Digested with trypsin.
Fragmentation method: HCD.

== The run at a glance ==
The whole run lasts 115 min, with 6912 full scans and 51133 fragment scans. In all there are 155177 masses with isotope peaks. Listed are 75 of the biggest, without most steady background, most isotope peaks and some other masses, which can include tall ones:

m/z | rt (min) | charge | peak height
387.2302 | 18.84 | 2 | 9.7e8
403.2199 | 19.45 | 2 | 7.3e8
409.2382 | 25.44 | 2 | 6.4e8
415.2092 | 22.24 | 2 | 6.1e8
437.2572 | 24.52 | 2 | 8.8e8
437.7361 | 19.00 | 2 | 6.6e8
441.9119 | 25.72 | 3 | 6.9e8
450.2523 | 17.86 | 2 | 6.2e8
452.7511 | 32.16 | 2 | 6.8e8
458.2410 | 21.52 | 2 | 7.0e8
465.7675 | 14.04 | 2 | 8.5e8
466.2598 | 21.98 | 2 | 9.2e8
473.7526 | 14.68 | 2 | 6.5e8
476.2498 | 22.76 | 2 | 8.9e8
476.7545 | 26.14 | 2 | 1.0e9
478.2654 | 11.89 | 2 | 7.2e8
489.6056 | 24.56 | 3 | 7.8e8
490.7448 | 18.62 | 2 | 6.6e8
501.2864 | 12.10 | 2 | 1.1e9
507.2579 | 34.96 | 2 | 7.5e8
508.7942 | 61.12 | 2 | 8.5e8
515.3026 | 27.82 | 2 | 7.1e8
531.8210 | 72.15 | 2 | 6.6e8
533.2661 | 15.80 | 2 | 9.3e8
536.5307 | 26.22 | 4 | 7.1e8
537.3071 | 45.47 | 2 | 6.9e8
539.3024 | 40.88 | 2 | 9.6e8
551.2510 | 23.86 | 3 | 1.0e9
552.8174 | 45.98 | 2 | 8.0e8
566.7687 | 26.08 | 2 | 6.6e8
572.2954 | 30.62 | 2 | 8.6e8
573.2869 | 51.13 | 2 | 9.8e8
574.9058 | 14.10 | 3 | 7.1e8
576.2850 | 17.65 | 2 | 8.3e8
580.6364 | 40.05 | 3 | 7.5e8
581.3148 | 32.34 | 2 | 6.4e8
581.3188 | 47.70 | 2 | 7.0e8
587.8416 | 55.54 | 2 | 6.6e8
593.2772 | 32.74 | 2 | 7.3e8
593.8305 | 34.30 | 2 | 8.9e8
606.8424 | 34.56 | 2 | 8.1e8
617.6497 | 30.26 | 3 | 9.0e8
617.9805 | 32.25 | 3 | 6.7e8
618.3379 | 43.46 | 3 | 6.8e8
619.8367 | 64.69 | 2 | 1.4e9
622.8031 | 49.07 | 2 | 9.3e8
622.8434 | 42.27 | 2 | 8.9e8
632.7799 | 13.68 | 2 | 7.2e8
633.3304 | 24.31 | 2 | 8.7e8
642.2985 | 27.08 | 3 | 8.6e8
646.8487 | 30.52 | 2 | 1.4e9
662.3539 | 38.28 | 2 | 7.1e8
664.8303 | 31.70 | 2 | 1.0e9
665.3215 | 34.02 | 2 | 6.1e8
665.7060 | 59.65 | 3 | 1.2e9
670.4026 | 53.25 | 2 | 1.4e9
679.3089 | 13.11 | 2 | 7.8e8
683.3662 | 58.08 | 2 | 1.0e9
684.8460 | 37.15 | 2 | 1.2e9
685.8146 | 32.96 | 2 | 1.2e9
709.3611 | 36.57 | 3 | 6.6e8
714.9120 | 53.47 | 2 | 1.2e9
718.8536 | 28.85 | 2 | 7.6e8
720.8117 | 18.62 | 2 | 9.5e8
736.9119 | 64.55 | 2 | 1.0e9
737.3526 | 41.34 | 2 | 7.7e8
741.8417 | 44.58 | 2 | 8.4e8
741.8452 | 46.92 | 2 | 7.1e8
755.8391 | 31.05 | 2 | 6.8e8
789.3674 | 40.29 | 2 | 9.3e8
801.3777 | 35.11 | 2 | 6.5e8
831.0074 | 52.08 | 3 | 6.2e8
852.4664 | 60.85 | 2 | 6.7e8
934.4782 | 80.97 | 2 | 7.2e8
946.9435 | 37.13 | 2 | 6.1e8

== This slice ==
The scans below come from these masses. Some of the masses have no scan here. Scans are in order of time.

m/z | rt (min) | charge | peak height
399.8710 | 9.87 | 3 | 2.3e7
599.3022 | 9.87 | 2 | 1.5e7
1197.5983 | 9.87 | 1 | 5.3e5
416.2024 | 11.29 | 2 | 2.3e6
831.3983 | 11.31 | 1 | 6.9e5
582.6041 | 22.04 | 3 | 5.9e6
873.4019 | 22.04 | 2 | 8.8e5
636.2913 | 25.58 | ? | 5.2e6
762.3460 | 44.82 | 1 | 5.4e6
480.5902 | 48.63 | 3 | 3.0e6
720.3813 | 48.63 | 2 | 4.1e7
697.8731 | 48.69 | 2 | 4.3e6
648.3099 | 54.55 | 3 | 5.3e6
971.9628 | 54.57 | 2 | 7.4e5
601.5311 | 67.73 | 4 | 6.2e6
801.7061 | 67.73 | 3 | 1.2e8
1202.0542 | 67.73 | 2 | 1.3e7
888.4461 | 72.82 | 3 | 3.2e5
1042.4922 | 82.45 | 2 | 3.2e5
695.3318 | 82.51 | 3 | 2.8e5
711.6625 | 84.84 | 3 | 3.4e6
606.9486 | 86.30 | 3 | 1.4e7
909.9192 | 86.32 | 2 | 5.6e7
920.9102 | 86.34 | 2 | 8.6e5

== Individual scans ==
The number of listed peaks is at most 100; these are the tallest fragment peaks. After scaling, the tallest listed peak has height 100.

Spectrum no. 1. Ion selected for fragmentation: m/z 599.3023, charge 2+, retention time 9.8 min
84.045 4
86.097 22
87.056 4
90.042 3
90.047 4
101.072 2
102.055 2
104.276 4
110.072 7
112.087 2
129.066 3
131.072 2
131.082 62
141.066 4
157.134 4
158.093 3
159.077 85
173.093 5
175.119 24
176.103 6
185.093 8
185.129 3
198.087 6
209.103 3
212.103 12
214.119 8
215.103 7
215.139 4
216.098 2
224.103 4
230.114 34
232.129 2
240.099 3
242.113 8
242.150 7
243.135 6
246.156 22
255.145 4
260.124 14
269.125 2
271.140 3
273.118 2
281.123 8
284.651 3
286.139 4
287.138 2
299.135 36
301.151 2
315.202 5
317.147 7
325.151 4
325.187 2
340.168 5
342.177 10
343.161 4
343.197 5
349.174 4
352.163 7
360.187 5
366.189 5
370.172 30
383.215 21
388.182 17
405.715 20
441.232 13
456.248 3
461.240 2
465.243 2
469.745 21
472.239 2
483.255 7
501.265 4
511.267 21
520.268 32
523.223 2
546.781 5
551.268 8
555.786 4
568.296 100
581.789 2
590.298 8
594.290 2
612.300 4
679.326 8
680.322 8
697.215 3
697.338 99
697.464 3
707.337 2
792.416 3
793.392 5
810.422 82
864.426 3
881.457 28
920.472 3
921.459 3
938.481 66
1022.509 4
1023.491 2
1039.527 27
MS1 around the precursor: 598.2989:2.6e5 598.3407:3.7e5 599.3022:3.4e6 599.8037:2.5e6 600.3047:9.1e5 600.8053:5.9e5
Assignment: SATGALEGQHAR
Confidence: almost certain
Matched peaks:
84.045  imm. E-H2O
86.097  imm. L/I
101.072  imm. Q
102.055  imm. E
110.072  imm. H
112.087  imm. R-NH3
129.066  internal-GA
131.082  a(2)
141.066  b(2)-H2O
157.134  internal-AL-CO
158.093  y(1)-NH3
159.077  b(2)
173.093  internal-AT
175.119  y(1)
185.129  internal-AL
209.103  internal-HA
212.103  internal-ATG-H2O
215.139  internal-LE-CO
230.114  internal-ATG
232.129  a(3)
242.113  b(3)-H2O
242.150  internal-GAL
243.135  internal-LE
246.156  y(2)
260.124  b(3)
299.135  b(4)-H2O
301.151  internal-ATGA
317.147  b(4)
340.168  y(6)-H2O^2
343.197  internal-TGAL
349.174  y(6)^2
360.187  a(5)
366.189  y(3)-NH3
370.172  b(5)-H2O
383.215  y(3)
388.182  b(5)
405.715  y(7)^2
441.232  y(8)^2
469.745  y(9)^2
483.255  b(6)-H2O
501.265  b(6)
520.268  y(10)^2
546.781  y(11)-H2O^2
551.268  y(5)-NH3
555.786  y(11)^2
568.296  y(5)
590.298  precursor-H2O^2
612.300  b(7)-H2O
679.326  y(6)-H2O
697.338  y(6)
792.416  y(7)-H2O
793.392  y(7)-NH3
810.422  y(7)
864.426  y(8)-NH3
881.457  y(8)
920.472  y(9)-H2O
921.459  y(9)-NH3
938.481  y(9)
1022.509  y(10)-NH3
1023.491  b(11)
1039.527  y(10)

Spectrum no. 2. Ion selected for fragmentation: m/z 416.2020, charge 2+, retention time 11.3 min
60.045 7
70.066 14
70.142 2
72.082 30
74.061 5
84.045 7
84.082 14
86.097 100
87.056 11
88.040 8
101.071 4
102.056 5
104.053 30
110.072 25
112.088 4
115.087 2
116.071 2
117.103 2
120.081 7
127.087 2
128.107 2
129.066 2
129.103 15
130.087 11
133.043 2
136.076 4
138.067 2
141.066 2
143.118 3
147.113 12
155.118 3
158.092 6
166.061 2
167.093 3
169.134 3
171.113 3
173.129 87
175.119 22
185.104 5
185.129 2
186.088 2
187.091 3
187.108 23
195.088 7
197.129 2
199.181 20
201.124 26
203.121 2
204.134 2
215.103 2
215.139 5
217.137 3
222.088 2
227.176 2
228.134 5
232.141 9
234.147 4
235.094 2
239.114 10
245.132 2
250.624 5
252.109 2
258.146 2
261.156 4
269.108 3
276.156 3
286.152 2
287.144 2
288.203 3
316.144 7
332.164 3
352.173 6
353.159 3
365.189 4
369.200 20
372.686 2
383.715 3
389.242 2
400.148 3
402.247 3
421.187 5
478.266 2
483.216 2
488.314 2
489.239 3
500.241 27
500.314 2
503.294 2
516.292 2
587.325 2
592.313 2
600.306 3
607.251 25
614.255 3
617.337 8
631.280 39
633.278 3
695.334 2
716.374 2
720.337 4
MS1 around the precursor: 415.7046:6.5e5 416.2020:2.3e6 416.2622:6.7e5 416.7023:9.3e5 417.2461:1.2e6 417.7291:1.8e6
Assignment: SLMMHGR
Confidence: almost certain
Matched peaks:
60.045  a(1)
86.097  imm. L/I
104.053  imm. M
110.072  imm. H
112.088  imm. R-NH3
158.092  y(1)-NH3
167.093  internal-HG-CO
173.129  a(2)
175.119  y(1)
195.088  internal-HG
201.124  b(2)
217.137  internal-LM-CO
232.141  y(2)
245.132  internal-LM
250.624  y(4)^2
269.108  internal-MH
316.144  y(5)^2
332.164  b(3)
352.173  y(3)-NH3
369.200  y(3)
372.686  y(6)^2
400.148  internal-MMH
483.216  y(4)-NH3
500.241  y(4)
614.255  y(5)-NH3
631.280  y(5)

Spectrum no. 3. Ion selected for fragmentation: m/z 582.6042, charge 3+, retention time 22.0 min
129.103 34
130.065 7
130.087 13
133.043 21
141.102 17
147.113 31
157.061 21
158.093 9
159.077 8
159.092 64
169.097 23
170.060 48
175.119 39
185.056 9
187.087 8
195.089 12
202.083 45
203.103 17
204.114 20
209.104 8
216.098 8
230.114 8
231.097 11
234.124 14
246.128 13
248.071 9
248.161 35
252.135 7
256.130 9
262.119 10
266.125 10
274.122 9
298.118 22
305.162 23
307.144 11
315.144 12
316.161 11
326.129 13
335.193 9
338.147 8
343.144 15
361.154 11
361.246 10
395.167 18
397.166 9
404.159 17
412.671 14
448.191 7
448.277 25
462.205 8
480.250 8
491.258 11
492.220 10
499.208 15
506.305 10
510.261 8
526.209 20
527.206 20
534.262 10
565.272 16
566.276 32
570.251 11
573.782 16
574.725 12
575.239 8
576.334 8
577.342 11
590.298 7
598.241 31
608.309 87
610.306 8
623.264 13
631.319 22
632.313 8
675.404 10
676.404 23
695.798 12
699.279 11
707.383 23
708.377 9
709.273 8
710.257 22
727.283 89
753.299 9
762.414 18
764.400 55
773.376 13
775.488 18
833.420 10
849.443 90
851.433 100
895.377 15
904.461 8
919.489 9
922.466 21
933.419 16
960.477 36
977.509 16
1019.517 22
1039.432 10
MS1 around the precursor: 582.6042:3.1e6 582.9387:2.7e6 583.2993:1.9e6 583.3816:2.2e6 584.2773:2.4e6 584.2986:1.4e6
Assignment: SNMGHAEPASGVC[+57.0215]SLTK
Confidence: almost certain
Matched peaks:
129.103  y(1)-H2O
130.087  y(1)-NH3
133.043  imm. C(cam)
141.102  internal-PA-CO
147.113  y(1)
159.077  internal-AS
169.097  internal-PA
185.056  b(2)-NH3
195.089  internal-GH
202.083  b(2)
209.104  internal-HA
216.098  internal-ASG
248.071  internal-C[+57.0215]S
248.161  y(2)
256.130  internal-PAS
266.125  internal-GHA
326.129  internal-MGH
338.147  internal-HAE
343.144  internal-C[+57.0215]SL-H2O
361.154  internal-C[+57.0215]SL
361.246  y(3)
395.167  internal-GHAE
397.166  internal-MGHA
404.159  b(8)-NH3^2
412.671  b(8)^2
448.191  b(9)^2
448.277  y(4)
462.205  internal-C[+57.0215]SLT
499.208  a(5)
510.261  y(10)^2
527.206  b(5)
566.276  y(11)-NH3^2
570.251  a(6)
590.298  y(5)-H2O
598.241  b(6)
608.309  y(5)
610.306  y(12)^2
707.383  y(6)
709.273  b(7)-H2O
710.257  b(7)-NH3
727.283  b(7)
764.400  y(7)
833.420  y(8)-H2O
851.433  y(8)
895.377  b(9)
904.461  y(9)-H2O
922.466  y(9)
1019.517  y(10)
1039.432  b(11)

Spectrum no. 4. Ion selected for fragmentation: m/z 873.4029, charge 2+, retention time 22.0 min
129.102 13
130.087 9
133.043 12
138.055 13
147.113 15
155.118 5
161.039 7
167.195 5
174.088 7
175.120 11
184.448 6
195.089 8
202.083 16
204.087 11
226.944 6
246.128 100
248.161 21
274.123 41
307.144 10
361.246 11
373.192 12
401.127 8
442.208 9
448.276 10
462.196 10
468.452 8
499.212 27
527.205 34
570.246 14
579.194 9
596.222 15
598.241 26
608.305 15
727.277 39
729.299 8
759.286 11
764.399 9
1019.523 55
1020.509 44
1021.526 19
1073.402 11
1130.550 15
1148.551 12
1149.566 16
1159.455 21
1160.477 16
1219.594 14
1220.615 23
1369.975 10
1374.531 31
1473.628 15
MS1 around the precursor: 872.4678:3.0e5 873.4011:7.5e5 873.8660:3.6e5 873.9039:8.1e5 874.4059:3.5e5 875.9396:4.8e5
Same neutral mass as scan 3, at another charge and at about the same time. Recurring here: that scan's b(7), y(1), y(2), y(3), y(4), y(5), y(7) and y(10).
Assignment: SNMGHAEPASGVC[+57.0215]SLTK
Confidence: almost certain
Matched peaks:
129.102  y(1)-H2O
130.087  y(1)-NH3
133.043  imm. C(cam)
147.113  y(1)
174.088  a(2)
202.083  b(2)
248.161  y(2)
361.246  y(3)
448.276  y(4)
499.212  a(5)
527.205  b(5)
570.246  a(6)
598.241  b(6)
608.305  y(5)
727.277  b(7)
764.399  y(7)
1019.523  y(10)
1130.550  y(11)-H2O
1148.551  y(11)
1219.594  y(12)

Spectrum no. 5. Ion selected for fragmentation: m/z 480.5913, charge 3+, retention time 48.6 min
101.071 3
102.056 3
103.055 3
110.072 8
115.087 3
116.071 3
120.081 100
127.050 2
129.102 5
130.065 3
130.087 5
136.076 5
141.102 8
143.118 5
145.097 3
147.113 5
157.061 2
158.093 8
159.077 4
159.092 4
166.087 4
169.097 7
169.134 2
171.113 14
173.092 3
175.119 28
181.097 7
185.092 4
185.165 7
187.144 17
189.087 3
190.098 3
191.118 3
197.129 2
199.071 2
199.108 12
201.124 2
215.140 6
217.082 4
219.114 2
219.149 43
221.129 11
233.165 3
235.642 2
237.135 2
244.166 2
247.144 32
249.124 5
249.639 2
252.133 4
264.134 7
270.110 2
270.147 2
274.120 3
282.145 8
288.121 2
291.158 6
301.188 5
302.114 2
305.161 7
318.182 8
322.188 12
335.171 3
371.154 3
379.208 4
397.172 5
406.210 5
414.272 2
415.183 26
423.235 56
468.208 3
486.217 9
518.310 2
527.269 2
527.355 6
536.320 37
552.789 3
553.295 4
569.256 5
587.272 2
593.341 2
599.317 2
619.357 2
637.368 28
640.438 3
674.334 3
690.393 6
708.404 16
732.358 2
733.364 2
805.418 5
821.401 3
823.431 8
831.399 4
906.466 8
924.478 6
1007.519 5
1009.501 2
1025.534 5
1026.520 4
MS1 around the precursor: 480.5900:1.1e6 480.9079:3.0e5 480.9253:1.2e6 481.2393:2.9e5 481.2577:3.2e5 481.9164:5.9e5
Assignment: VFAPTTDATITFR
Confidence: almost certain
Matched peaks:
120.081  imm. F
141.102  internal-AP-CO
145.097  internal-AT-CO
158.093  y(1)-NH3
169.097  internal-AP
171.113  internal-PT-CO
173.092  internal-AT
175.119  y(1)
181.097  internal-PT-H2O
187.144  internal-TI-CO
189.087  internal-TD-CO
191.118  internal-FA-CO
197.129  internal-TI-H2O
199.071  internal-TD-H2O
199.108  internal-PT
215.140  internal-TI
217.082  internal-TD
219.114  internal-FA
219.149  a(2)
221.129  internal-TF-CO
247.144  b(2)
249.124  internal-TF
252.133  internal-APT-H2O
270.110  internal-TDA-H2O
270.147  internal-APT
288.121  internal-TDA
305.161  y(2)-NH3
318.182  b(3)
322.188  y(2)
406.210  y(3)-NH3
415.183  internal-PTTD
423.235  y(3)
486.217  internal-PTTDA
518.310  y(4)-H2O
536.320  y(4)
552.789  y(10)-H2O^2
553.295  y(10)-H2O^2 13C
587.272  internal-PTTDAT
599.317  b(6)-H2O
619.357  y(5)-H2O
637.368  y(5)
690.393  y(6)-H2O
708.404  y(6)
732.358  b(7)
805.418  y(7)-H2O
823.431  y(7)
906.466  y(8)-H2O
924.478  y(8)
1007.519  y(9)-H2O
1025.534  y(9)

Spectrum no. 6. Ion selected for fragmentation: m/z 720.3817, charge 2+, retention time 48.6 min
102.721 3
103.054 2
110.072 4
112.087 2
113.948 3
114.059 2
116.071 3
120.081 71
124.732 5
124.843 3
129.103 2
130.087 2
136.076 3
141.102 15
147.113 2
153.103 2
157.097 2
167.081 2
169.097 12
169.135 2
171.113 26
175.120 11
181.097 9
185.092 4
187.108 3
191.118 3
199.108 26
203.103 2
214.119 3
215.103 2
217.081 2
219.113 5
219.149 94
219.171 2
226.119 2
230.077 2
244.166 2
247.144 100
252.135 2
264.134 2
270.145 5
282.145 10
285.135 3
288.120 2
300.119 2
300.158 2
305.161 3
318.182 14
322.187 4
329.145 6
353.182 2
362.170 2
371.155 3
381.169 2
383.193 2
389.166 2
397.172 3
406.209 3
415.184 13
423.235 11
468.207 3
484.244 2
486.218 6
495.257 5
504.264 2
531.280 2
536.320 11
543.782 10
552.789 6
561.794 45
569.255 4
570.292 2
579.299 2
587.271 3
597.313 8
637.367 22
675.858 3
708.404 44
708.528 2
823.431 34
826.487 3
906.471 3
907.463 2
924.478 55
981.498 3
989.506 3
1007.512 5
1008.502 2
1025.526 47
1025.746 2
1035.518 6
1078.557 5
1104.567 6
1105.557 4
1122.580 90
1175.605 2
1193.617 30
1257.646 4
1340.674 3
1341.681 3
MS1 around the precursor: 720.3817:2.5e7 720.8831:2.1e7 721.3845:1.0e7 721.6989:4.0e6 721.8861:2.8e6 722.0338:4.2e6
Same neutral mass as scan 5, in a different charge state and at about the same time. The peaks in common include that scan's y(2), y(3), y(4), y(5), y(6), y(7), y(8) and y(9).
Assignment: VFAPTTDATITFR
Confidence: almost certain
Matched peaks:
112.087  imm. R-NH3
120.081  imm. F
141.102  internal-AP-CO
169.097  internal-AP
171.113  internal-PT-CO
175.120  y(1)
181.097  internal-PT-H2O
185.092  internal-TT-H2O
191.118  internal-FA-CO
199.108  internal-PT
203.103  internal-TT
217.081  internal-TD
219.113  internal-FA
219.149  a(2)
247.144  b(2)
252.135  internal-APT-H2O
270.145  internal-APT
282.145  internal-PTT-H2O
288.120  internal-TDA
300.158  internal-PTT
305.161  y(2)-NH3
318.182  b(3)
322.187  y(2)
389.166  internal-TTDA
406.209  y(3)-NH3
415.184  internal-PTTD
423.235  y(3)
486.218  internal-PTTDA
504.264  y(9)-H2O^2
536.320  y(4)
552.789  y(10)-H2O^2
561.794  y(10)^2
587.271  internal-PTTDAT
597.313  y(11)^2
637.367  y(5)
708.404  y(6)
823.431  y(7)
906.471  y(8)-H2O
924.478  y(8)
1007.512  y(9)-H2O
1008.502  y(9)-NH3
1025.526  y(9)
1104.567  y(10)-H2O
1105.557  y(10)-NH3
1122.580  y(10)
1175.605  y(11)-H2O
1193.617  y(11)
1340.674  y(12)
1341.681  y(12) 13C

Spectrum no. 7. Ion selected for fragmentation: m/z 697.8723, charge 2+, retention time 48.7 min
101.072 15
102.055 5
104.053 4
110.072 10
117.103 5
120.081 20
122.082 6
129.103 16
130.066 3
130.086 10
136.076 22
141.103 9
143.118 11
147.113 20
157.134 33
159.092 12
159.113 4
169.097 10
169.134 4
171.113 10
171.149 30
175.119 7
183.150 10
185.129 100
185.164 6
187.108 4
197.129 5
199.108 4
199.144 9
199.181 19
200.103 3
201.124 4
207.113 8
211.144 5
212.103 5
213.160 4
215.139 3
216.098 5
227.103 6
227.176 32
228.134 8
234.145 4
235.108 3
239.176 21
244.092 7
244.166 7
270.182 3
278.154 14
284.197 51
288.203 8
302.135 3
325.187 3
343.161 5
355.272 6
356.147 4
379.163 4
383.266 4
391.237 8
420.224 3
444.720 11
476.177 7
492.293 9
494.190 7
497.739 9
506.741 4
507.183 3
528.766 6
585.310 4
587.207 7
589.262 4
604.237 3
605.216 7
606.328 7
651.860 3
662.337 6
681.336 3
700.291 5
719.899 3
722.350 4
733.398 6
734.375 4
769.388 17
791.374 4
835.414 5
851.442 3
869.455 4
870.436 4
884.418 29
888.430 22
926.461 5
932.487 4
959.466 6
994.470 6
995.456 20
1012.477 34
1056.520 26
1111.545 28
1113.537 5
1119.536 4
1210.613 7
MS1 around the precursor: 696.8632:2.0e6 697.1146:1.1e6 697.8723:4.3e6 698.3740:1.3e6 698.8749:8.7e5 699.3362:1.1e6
Assignment: LAVVQDYNTLMK
Confidence: almost certain
Matched peaks:
101.072  imm. Q
104.053  imm. M
129.103  y(1)-H2O
130.086  y(1)-NH3
136.076  imm. Y
143.118  internal-AV-CO
147.113  y(1)
157.134  a(2)
171.113  internal-AV
171.149  internal-VV-CO
185.129  b(2)
197.129  internal-TL-H2O
199.144  internal-VV
215.139  internal-TL
216.098  internal-NT
228.134  internal-VQ
244.092  internal-QD
270.182  internal-AVV
278.154  y(2)
284.197  b(3)
343.161  internal-VQD
355.272  a(4)
379.163  internal-YNT
383.266  b(4)
391.237  y(3)
494.190  internal-DYNT
497.739  y(8)-H2O^2
506.741  y(8)^2
606.328  y(5)
769.388  y(6)
884.418  y(7)
994.470  y(8)-H2O
995.456  y(8)-NH3
1012.477  y(8)
1111.545  y(9)
1210.613  y(10)
Likely also present: LLIPAPEGTDELK, 2+, precursor 698.39. Ions: b(2) 227.176, y(6) 662.337, y(7) 791.374, y(8) 888.430, y(9) 959.466, y(10) 1056.520

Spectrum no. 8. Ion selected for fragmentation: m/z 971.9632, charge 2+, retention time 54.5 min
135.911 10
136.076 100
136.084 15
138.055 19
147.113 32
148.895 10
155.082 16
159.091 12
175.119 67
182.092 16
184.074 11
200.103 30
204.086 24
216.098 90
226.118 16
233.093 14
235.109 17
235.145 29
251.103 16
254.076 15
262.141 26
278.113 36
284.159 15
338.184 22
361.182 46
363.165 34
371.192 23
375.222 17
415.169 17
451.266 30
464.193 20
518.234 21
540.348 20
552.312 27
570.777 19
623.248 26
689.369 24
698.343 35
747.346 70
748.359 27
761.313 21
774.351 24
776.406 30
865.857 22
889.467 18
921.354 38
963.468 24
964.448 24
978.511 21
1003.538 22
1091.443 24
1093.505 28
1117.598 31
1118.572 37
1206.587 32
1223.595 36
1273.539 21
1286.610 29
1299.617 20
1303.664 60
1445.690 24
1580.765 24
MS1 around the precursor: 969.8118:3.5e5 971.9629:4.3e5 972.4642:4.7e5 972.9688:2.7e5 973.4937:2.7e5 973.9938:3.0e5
Assignment: QAYNYWNNLSHTLYR
Confidence: almost certain
Matched peaks:
136.076  imm. Y
159.091  imm. W
175.119  y(1)
182.092  b(2)-H2O
200.103  b(2)
338.184  y(2)
363.165  b(3)
451.266  y(3)
464.193  internal-NYW
552.312  y(4)
623.248  b(5)-NH3
689.369  y(5)
776.406  y(6)
963.468  precursor-NH3^2
1003.538  y(8)
1286.610  y(10)-NH3
1303.664  y(10)
1580.765  y(12)

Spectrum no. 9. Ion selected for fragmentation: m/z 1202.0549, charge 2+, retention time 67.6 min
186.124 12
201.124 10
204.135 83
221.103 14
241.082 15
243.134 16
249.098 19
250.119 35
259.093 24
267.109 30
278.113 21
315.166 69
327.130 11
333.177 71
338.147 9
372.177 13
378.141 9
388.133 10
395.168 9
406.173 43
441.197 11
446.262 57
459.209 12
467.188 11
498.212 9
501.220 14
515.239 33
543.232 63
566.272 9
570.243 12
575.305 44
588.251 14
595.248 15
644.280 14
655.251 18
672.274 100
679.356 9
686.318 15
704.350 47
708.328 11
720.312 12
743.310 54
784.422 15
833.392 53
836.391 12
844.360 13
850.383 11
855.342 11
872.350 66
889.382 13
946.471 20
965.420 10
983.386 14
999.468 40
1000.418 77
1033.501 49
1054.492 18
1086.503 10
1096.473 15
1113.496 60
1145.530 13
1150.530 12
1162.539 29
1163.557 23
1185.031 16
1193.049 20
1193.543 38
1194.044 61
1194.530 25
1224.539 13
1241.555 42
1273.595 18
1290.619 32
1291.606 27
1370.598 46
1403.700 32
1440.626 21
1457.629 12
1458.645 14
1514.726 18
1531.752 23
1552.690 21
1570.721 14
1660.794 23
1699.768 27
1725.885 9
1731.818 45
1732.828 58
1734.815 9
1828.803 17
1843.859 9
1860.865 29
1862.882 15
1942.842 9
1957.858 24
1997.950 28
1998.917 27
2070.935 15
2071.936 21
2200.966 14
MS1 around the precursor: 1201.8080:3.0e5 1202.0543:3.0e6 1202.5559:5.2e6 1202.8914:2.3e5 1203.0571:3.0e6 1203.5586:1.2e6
Assignment: NYQHEAEQLQESLEEEIEGK
Confidence: almost certain
Matched peaks:
186.124  y(2)-H2O
201.124  internal-SL
204.135  y(2)
241.082  internal-EE-H2O
243.134  internal-LE
249.098  internal-HE-H2O
250.119  a(2)
259.093  internal-EE
267.109  internal-HE
278.113  b(2)
315.166  y(3)-H2O
333.177  y(3)
338.147  internal-HEA
372.177  internal-LEE
388.133  internal-EEE
395.168  internal-QHE
406.173  b(3)
446.262  y(4)
459.209  internal-ESLE
467.188  internal-HEAE
501.220  internal-LEEE
515.239  a(4)
543.232  b(4)
575.305  y(5)
644.280  a(5)
655.251  b(5)-NH3
672.274  b(5)
704.350  y(6)
720.312  b(12)-H2O^2
743.310  b(6)
833.392  y(7)
844.360  a(7)
850.383  b(14)^2
872.350  b(7)
946.471  y(8)
983.386  b(8)-NH3
999.468  y(17)^2
1000.418  b(8)
1033.501  y(9)
1054.492  y(18)-H2O^2
1096.473  b(9)-NH3
1113.496  b(9)
1145.530  y(10)-NH3
1162.539  y(10)
1193.049  precursor-H2O^2
1193.543  precursor-NH3^2
1194.044  precursor-NH3^2 13C
1224.539  b(10)-NH3
1241.555  b(10)
1273.595  y(11)-NH3
1290.619  y(11)
1370.598  b(11)
1403.700  y(12)
1440.626  b(12)-NH3
1457.629  b(12)
1458.645  b(12) 13C
1514.726  y(13)-NH3
1531.752  y(13)
1552.690  b(13)-H2O
1570.721  b(13)
1660.794  y(14)
1699.768  b(14)
1731.818  y(15)
1732.828  y(15) 13C
1828.803  b(15)
1843.859  y(16)-NH3
1860.865  y(16)
1957.858  b(16)
1997.950  y(17)
2070.935  b(17)
2071.936  b(17) 13C

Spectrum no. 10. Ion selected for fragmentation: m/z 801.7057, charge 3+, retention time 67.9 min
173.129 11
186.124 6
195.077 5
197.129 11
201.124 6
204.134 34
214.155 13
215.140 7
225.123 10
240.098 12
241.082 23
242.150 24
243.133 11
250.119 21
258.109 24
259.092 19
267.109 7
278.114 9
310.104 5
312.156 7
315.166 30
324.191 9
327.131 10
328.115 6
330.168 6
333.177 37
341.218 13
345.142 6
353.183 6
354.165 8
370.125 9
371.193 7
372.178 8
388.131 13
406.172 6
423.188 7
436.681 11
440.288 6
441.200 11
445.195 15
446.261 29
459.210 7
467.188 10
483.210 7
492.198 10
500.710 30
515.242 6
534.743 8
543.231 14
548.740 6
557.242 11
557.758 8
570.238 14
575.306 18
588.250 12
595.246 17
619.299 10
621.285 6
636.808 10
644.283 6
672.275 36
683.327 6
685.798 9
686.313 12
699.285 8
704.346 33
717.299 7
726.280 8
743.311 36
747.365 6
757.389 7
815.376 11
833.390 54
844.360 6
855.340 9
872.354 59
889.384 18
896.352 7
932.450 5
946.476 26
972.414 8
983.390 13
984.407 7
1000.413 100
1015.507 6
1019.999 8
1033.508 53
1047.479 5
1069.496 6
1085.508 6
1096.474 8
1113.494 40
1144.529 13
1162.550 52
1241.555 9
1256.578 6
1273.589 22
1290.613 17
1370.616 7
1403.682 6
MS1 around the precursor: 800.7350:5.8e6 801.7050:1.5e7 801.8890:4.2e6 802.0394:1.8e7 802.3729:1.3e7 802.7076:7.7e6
The same neutral mass as scan 9, in a different charge state and at about the same time. Recurring here: scan 9's y(5), y(6), y(7), y(8), y(9), y(10), y(11) and y(12).
Assignment: NYQHEAEQLQESLEEEIEGK
Confidence: almost certain
Matched peaks:
173.129  internal-SL-CO
186.124  y(2)-H2O
201.124  internal-SL
204.134  y(2)
214.155  internal-QL-CO
215.140  internal-LE-CO
225.123  internal-LE-H2O
240.098  internal-EQ-H2O
241.082  internal-EE-H2O
242.150  internal-QL
243.133  internal-LE
250.119  a(2)
258.109  internal-EQ
259.092  internal-EE
267.109  internal-HE
278.114  b(2)
312.156  internal-ESL-H2O
315.166  y(3)-H2O
327.131  internal-QES-H2O
330.168  internal-ESL
333.177  y(3)
345.142  internal-QES
353.183  internal-EQL-H2O
354.165  internal-LEE-H2O
371.193  internal-EQL
372.178  internal-LEE
406.172  b(3)
436.681  b(7)^2
446.261  y(4)
459.210  internal-ESLE
467.188  internal-HEAE
492.198  b(8)-NH3^2
500.710  b(8)^2
543.231  b(4)
548.740  b(9)-NH3^2
575.306  y(5)
621.285  b(10)^2
636.808  y(11)-H2O^2
644.283  a(5)
672.275  b(5)
685.798  b(11)^2
704.346  y(6)
726.280  b(6)-NH3
743.311  b(6)
815.376  y(7)-H2O
833.390  y(7)
844.360  a(7)
872.354  b(7)
946.476  y(8)
972.414  a(8)
983.390  b(8)-NH3
1000.413  b(8)
1033.508  y(9)
1085.508  a(9)
1096.474  b(9)-NH3
1113.494  b(9)
1144.529  y(10)-H2O
1162.550  y(10)
1241.555  b(10)
1273.589  y(11)-NH3
1290.613  y(11)
1403.682  y(12)

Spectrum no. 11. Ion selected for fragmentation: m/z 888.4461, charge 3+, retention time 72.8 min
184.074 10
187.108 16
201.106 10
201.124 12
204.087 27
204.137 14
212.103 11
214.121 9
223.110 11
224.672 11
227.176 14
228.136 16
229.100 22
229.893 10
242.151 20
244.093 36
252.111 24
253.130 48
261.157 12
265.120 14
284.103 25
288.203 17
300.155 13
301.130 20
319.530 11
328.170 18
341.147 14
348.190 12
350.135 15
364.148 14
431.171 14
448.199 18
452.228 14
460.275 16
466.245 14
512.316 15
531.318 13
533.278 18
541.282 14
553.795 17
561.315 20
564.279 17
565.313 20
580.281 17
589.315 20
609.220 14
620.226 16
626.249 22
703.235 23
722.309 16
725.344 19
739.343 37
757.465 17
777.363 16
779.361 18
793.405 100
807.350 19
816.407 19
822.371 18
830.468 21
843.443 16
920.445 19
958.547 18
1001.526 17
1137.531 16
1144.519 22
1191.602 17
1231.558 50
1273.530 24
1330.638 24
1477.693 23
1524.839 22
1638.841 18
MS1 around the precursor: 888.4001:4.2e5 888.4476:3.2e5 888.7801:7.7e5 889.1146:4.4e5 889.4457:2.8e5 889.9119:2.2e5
Assignment: none found

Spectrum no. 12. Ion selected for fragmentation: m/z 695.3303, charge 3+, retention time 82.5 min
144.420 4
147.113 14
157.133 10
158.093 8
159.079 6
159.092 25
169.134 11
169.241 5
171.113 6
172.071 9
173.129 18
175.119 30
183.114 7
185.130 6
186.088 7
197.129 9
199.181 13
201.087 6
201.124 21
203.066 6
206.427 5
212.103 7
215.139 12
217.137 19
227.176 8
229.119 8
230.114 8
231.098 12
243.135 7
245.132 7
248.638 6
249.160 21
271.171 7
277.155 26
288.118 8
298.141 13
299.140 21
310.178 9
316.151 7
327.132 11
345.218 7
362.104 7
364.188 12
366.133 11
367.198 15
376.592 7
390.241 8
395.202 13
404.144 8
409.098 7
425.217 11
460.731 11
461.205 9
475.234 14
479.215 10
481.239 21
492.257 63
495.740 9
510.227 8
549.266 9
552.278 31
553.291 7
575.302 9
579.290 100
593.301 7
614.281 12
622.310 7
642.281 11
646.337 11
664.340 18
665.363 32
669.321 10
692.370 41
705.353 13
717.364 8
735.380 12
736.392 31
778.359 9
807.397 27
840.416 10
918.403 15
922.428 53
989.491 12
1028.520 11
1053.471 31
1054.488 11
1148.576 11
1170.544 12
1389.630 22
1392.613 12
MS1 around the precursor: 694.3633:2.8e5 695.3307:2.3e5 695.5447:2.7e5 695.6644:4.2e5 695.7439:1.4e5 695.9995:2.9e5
Assignment: YYDSLYLLMDDISPGYR
Confidence: almost certain
Matched peaks:
158.093  y(1)-NH3
175.119  y(1)
298.141  internal-DSL-H2O
299.140  a(2)
316.151  internal-DSL
327.132  b(2)
362.104  internal-MDD
364.188  internal-SLY
390.241  internal-LYL
395.202  y(3)
475.234  y(4)-NH3
479.215  internal-YDSL
492.257  y(4)
579.290  y(5)
614.281  a(5)
642.281  b(5)
692.370  y(6)
807.397  y(7)
922.428  y(8)
1053.471  y(9)
1392.613  b(11)

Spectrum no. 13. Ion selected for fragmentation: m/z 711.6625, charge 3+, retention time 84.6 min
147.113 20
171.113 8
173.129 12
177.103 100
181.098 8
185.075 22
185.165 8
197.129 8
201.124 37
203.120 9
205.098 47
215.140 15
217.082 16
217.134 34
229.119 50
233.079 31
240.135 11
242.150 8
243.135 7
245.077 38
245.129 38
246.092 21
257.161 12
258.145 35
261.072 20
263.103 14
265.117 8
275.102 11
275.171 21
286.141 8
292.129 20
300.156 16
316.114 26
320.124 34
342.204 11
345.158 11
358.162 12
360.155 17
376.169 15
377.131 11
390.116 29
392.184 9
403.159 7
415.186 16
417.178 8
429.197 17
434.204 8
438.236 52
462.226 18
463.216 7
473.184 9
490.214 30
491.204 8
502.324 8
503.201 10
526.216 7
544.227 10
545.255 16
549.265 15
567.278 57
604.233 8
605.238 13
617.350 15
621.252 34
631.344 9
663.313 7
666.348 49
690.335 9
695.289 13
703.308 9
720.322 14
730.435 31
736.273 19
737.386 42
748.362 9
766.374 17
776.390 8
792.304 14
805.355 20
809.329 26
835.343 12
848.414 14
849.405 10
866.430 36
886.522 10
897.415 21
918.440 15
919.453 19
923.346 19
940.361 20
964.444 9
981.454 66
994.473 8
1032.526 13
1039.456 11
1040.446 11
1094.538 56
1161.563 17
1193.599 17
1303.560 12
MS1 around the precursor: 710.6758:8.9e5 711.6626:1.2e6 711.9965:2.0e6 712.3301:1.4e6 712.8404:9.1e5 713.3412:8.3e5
Assignment: GFDPFMNMVIDEAVEYQK
Confidence: almost certain
Matched peaks:
147.113  y(1)
171.113  internal-AV
177.103  a(2)
205.098  b(2)
217.082  internal-DE-CO
217.134  internal-PF-CO
245.077  internal-DE
245.129  internal-PF
246.092  internal-MN
257.161  y(2)-H2O
258.145  y(2)-NH3
263.103  internal-FD
275.171  y(2)
292.129  a(3)
300.156  internal-EAV
316.114  internal-DEA
320.124  b(3)
345.158  internal-NMV
358.162  internal-IDE
360.155  internal-FDP
376.169  internal-PFM
377.131  internal-MNM
392.184  internal-VEY
415.186  internal-DEAV
417.178  b(4)
429.197  internal-IDEA
438.236  y(3)
490.214  internal-PFMN
549.265  y(4)-H2O
567.278  y(4)
621.252  internal-PFMNM
666.348  y(5)
695.289  b(6)
720.322  internal-PFMNMV
737.386  y(6)
792.304  b(7)-NH3
809.329  b(7)
848.414  y(7)-H2O
849.405  y(7)-NH3
866.430  y(7)
923.346  b(8)-NH3
940.361  b(8)
981.454  y(8)
1094.538  y(9)
1193.599  y(10)
Likely also present: DLGIHTEMFSDGVLDLIEK, 3+, precursor 711.36. Ions: b(2) 229.119, b(3) 286.141, y(4) 502.324, y(5) 617.350, y(6) 730.435, b(7) 766.374, y(8) 886.522, b(8) 897.415, b(12) 1303.560

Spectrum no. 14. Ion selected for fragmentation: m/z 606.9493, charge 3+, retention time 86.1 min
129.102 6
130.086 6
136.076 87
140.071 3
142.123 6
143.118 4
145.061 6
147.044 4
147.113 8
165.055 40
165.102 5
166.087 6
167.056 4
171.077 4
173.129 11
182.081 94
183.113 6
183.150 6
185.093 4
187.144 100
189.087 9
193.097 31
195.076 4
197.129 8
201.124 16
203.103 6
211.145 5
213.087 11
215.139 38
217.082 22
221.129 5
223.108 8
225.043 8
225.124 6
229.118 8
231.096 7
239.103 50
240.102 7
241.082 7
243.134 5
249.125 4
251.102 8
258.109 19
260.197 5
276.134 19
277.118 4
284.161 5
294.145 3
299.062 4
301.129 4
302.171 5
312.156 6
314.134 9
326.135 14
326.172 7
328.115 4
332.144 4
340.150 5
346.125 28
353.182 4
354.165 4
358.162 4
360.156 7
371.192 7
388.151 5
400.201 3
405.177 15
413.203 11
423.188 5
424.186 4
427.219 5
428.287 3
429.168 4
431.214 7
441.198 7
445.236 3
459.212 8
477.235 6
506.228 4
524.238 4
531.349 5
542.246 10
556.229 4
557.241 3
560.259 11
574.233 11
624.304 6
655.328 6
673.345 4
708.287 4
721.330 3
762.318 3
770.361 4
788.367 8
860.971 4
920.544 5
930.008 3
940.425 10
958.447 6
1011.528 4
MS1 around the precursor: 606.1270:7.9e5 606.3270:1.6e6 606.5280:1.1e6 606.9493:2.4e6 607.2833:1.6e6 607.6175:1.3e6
Assignment: TISEELDSTFQELSGY
Confidence: almost certain
Matched peaks:
136.076  imm. Y
145.061  internal-SG
171.077  internal-ST-H2O
173.129  internal-IS-CO
182.081  y(1)
183.113  internal-IS-H2O
187.144  a(2)
189.087  internal-ST
197.129  b(2)-H2O
201.124  internal-IS
215.139  b(2)
217.082  internal-SE
221.129  internal-TF-CO
225.124  internal-EL-H2O
229.118  internal-LD
239.103  y(2)
243.134  internal-EL
249.125  internal-TF
258.109  internal-QE
276.134  internal-FQ
284.161  b(3)-H2O
302.171  b(3)
326.135  y(3)
328.115  internal-SEE-H2O
340.150  internal-ELD-H2O
346.125  internal-SEE
353.182  internal-QEL-H2O
358.162  internal-ELD
371.192  internal-QEL
405.177  internal-FQE
413.203  b(4)-H2O
431.214  b(4)
459.212  internal-ISEE
506.228  internal-TFQE
542.246  b(5)-H2O
560.259  b(5)
655.328  b(6)-H2O
673.345  b(6)
770.361  b(7)-H2O
788.367  b(7)

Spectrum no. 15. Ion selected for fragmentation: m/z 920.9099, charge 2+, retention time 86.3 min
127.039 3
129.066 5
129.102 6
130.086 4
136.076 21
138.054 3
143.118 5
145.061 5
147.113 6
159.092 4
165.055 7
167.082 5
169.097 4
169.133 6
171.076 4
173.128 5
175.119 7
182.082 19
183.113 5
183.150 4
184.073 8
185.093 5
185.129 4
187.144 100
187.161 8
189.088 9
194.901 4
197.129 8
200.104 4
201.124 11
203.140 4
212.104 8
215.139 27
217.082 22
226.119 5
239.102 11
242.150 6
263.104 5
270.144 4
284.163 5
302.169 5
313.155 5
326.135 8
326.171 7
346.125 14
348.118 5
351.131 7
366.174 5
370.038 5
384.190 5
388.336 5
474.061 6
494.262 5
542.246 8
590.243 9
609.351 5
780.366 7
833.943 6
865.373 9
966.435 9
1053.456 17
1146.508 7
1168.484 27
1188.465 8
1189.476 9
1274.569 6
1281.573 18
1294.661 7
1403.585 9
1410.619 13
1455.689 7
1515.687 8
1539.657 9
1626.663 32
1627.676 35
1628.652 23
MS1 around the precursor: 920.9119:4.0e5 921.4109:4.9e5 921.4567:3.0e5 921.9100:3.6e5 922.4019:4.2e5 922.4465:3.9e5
Compared with scan 14, the neutral mass is about 21.98 Da heavier. Shared peaks include that scan's b(2), b(3), y(1), y(2) and y(3).
Assignment: TISEELDSTFQELSGY with a sodium ion in place of a proton (+21.982 Da) (unlocalised)
Confidence: highly likely
Matched peaks:
136.076  imm. Y
145.061  internal-SG
171.076  internal-ST-H2O
173.128  internal-IS-CO
182.082  y(1)
183.113  internal-IS-H2O
187.144  a(2)
189.088  internal-ST
197.129  b(2)-H2O
201.124  internal-IS
215.139  b(2)
217.082  internal-SE
239.102  y(2)
284.163  b(3)-H2O
302.169  b(3)
326.135  y(3)
346.125  internal-SEE
542.246  b(5)-H2O
590.243  y(5)
865.373  y(7)
966.435  y(8)
1053.456  y(9)
1168.484  y(10)
1281.573  y(11)
1410.619  y(12)
1515.687  b(13)
1539.657  y(13)
1626.663  y(14)
1627.676  y(14) 13C

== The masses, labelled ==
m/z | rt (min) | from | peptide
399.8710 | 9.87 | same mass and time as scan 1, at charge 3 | SATGALEGQHAR
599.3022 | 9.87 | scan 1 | SATGALEGQHAR
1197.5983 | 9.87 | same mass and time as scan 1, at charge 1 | SATGALEGQHAR
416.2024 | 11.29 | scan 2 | SLMMHGR
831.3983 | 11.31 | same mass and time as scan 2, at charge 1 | SLMMHGR
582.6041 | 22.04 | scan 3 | SNMGHAEPASGVC[+57.0215]SLTK
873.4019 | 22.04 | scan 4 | SNMGHAEPASGVC[+57.0215]SLTK
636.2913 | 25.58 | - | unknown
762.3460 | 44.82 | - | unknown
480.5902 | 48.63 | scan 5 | VFAPTTDATITFR
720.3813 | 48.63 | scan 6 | VFAPTTDATITFR
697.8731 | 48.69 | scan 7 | LAVVQDYNTLMK
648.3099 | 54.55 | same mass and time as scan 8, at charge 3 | QAYNYWNNLSHTLYR
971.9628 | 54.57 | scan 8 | QAYNYWNNLSHTLYR
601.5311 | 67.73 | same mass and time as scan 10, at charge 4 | NYQHEAEQLQESLEEEIEGK
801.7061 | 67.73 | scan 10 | NYQHEAEQLQESLEEEIEGK
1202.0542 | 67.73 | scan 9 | NYQHEAEQLQESLEEEIEGK
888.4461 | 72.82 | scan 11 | unknown
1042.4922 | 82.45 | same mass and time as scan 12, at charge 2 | YYDSLYLLMDDISPGYR
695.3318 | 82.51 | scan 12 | YYDSLYLLMDDISPGYR
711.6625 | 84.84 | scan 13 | GFDPFMNMVIDEAVEYQK
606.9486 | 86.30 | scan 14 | TISEELDSTFQELSGY
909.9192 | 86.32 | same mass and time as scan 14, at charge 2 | TISEELDSTFQELSGY
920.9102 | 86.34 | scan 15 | TISEELDSTFQELSGY with a sodium ion in place of a proton (+21.982 Da) (unlocalised)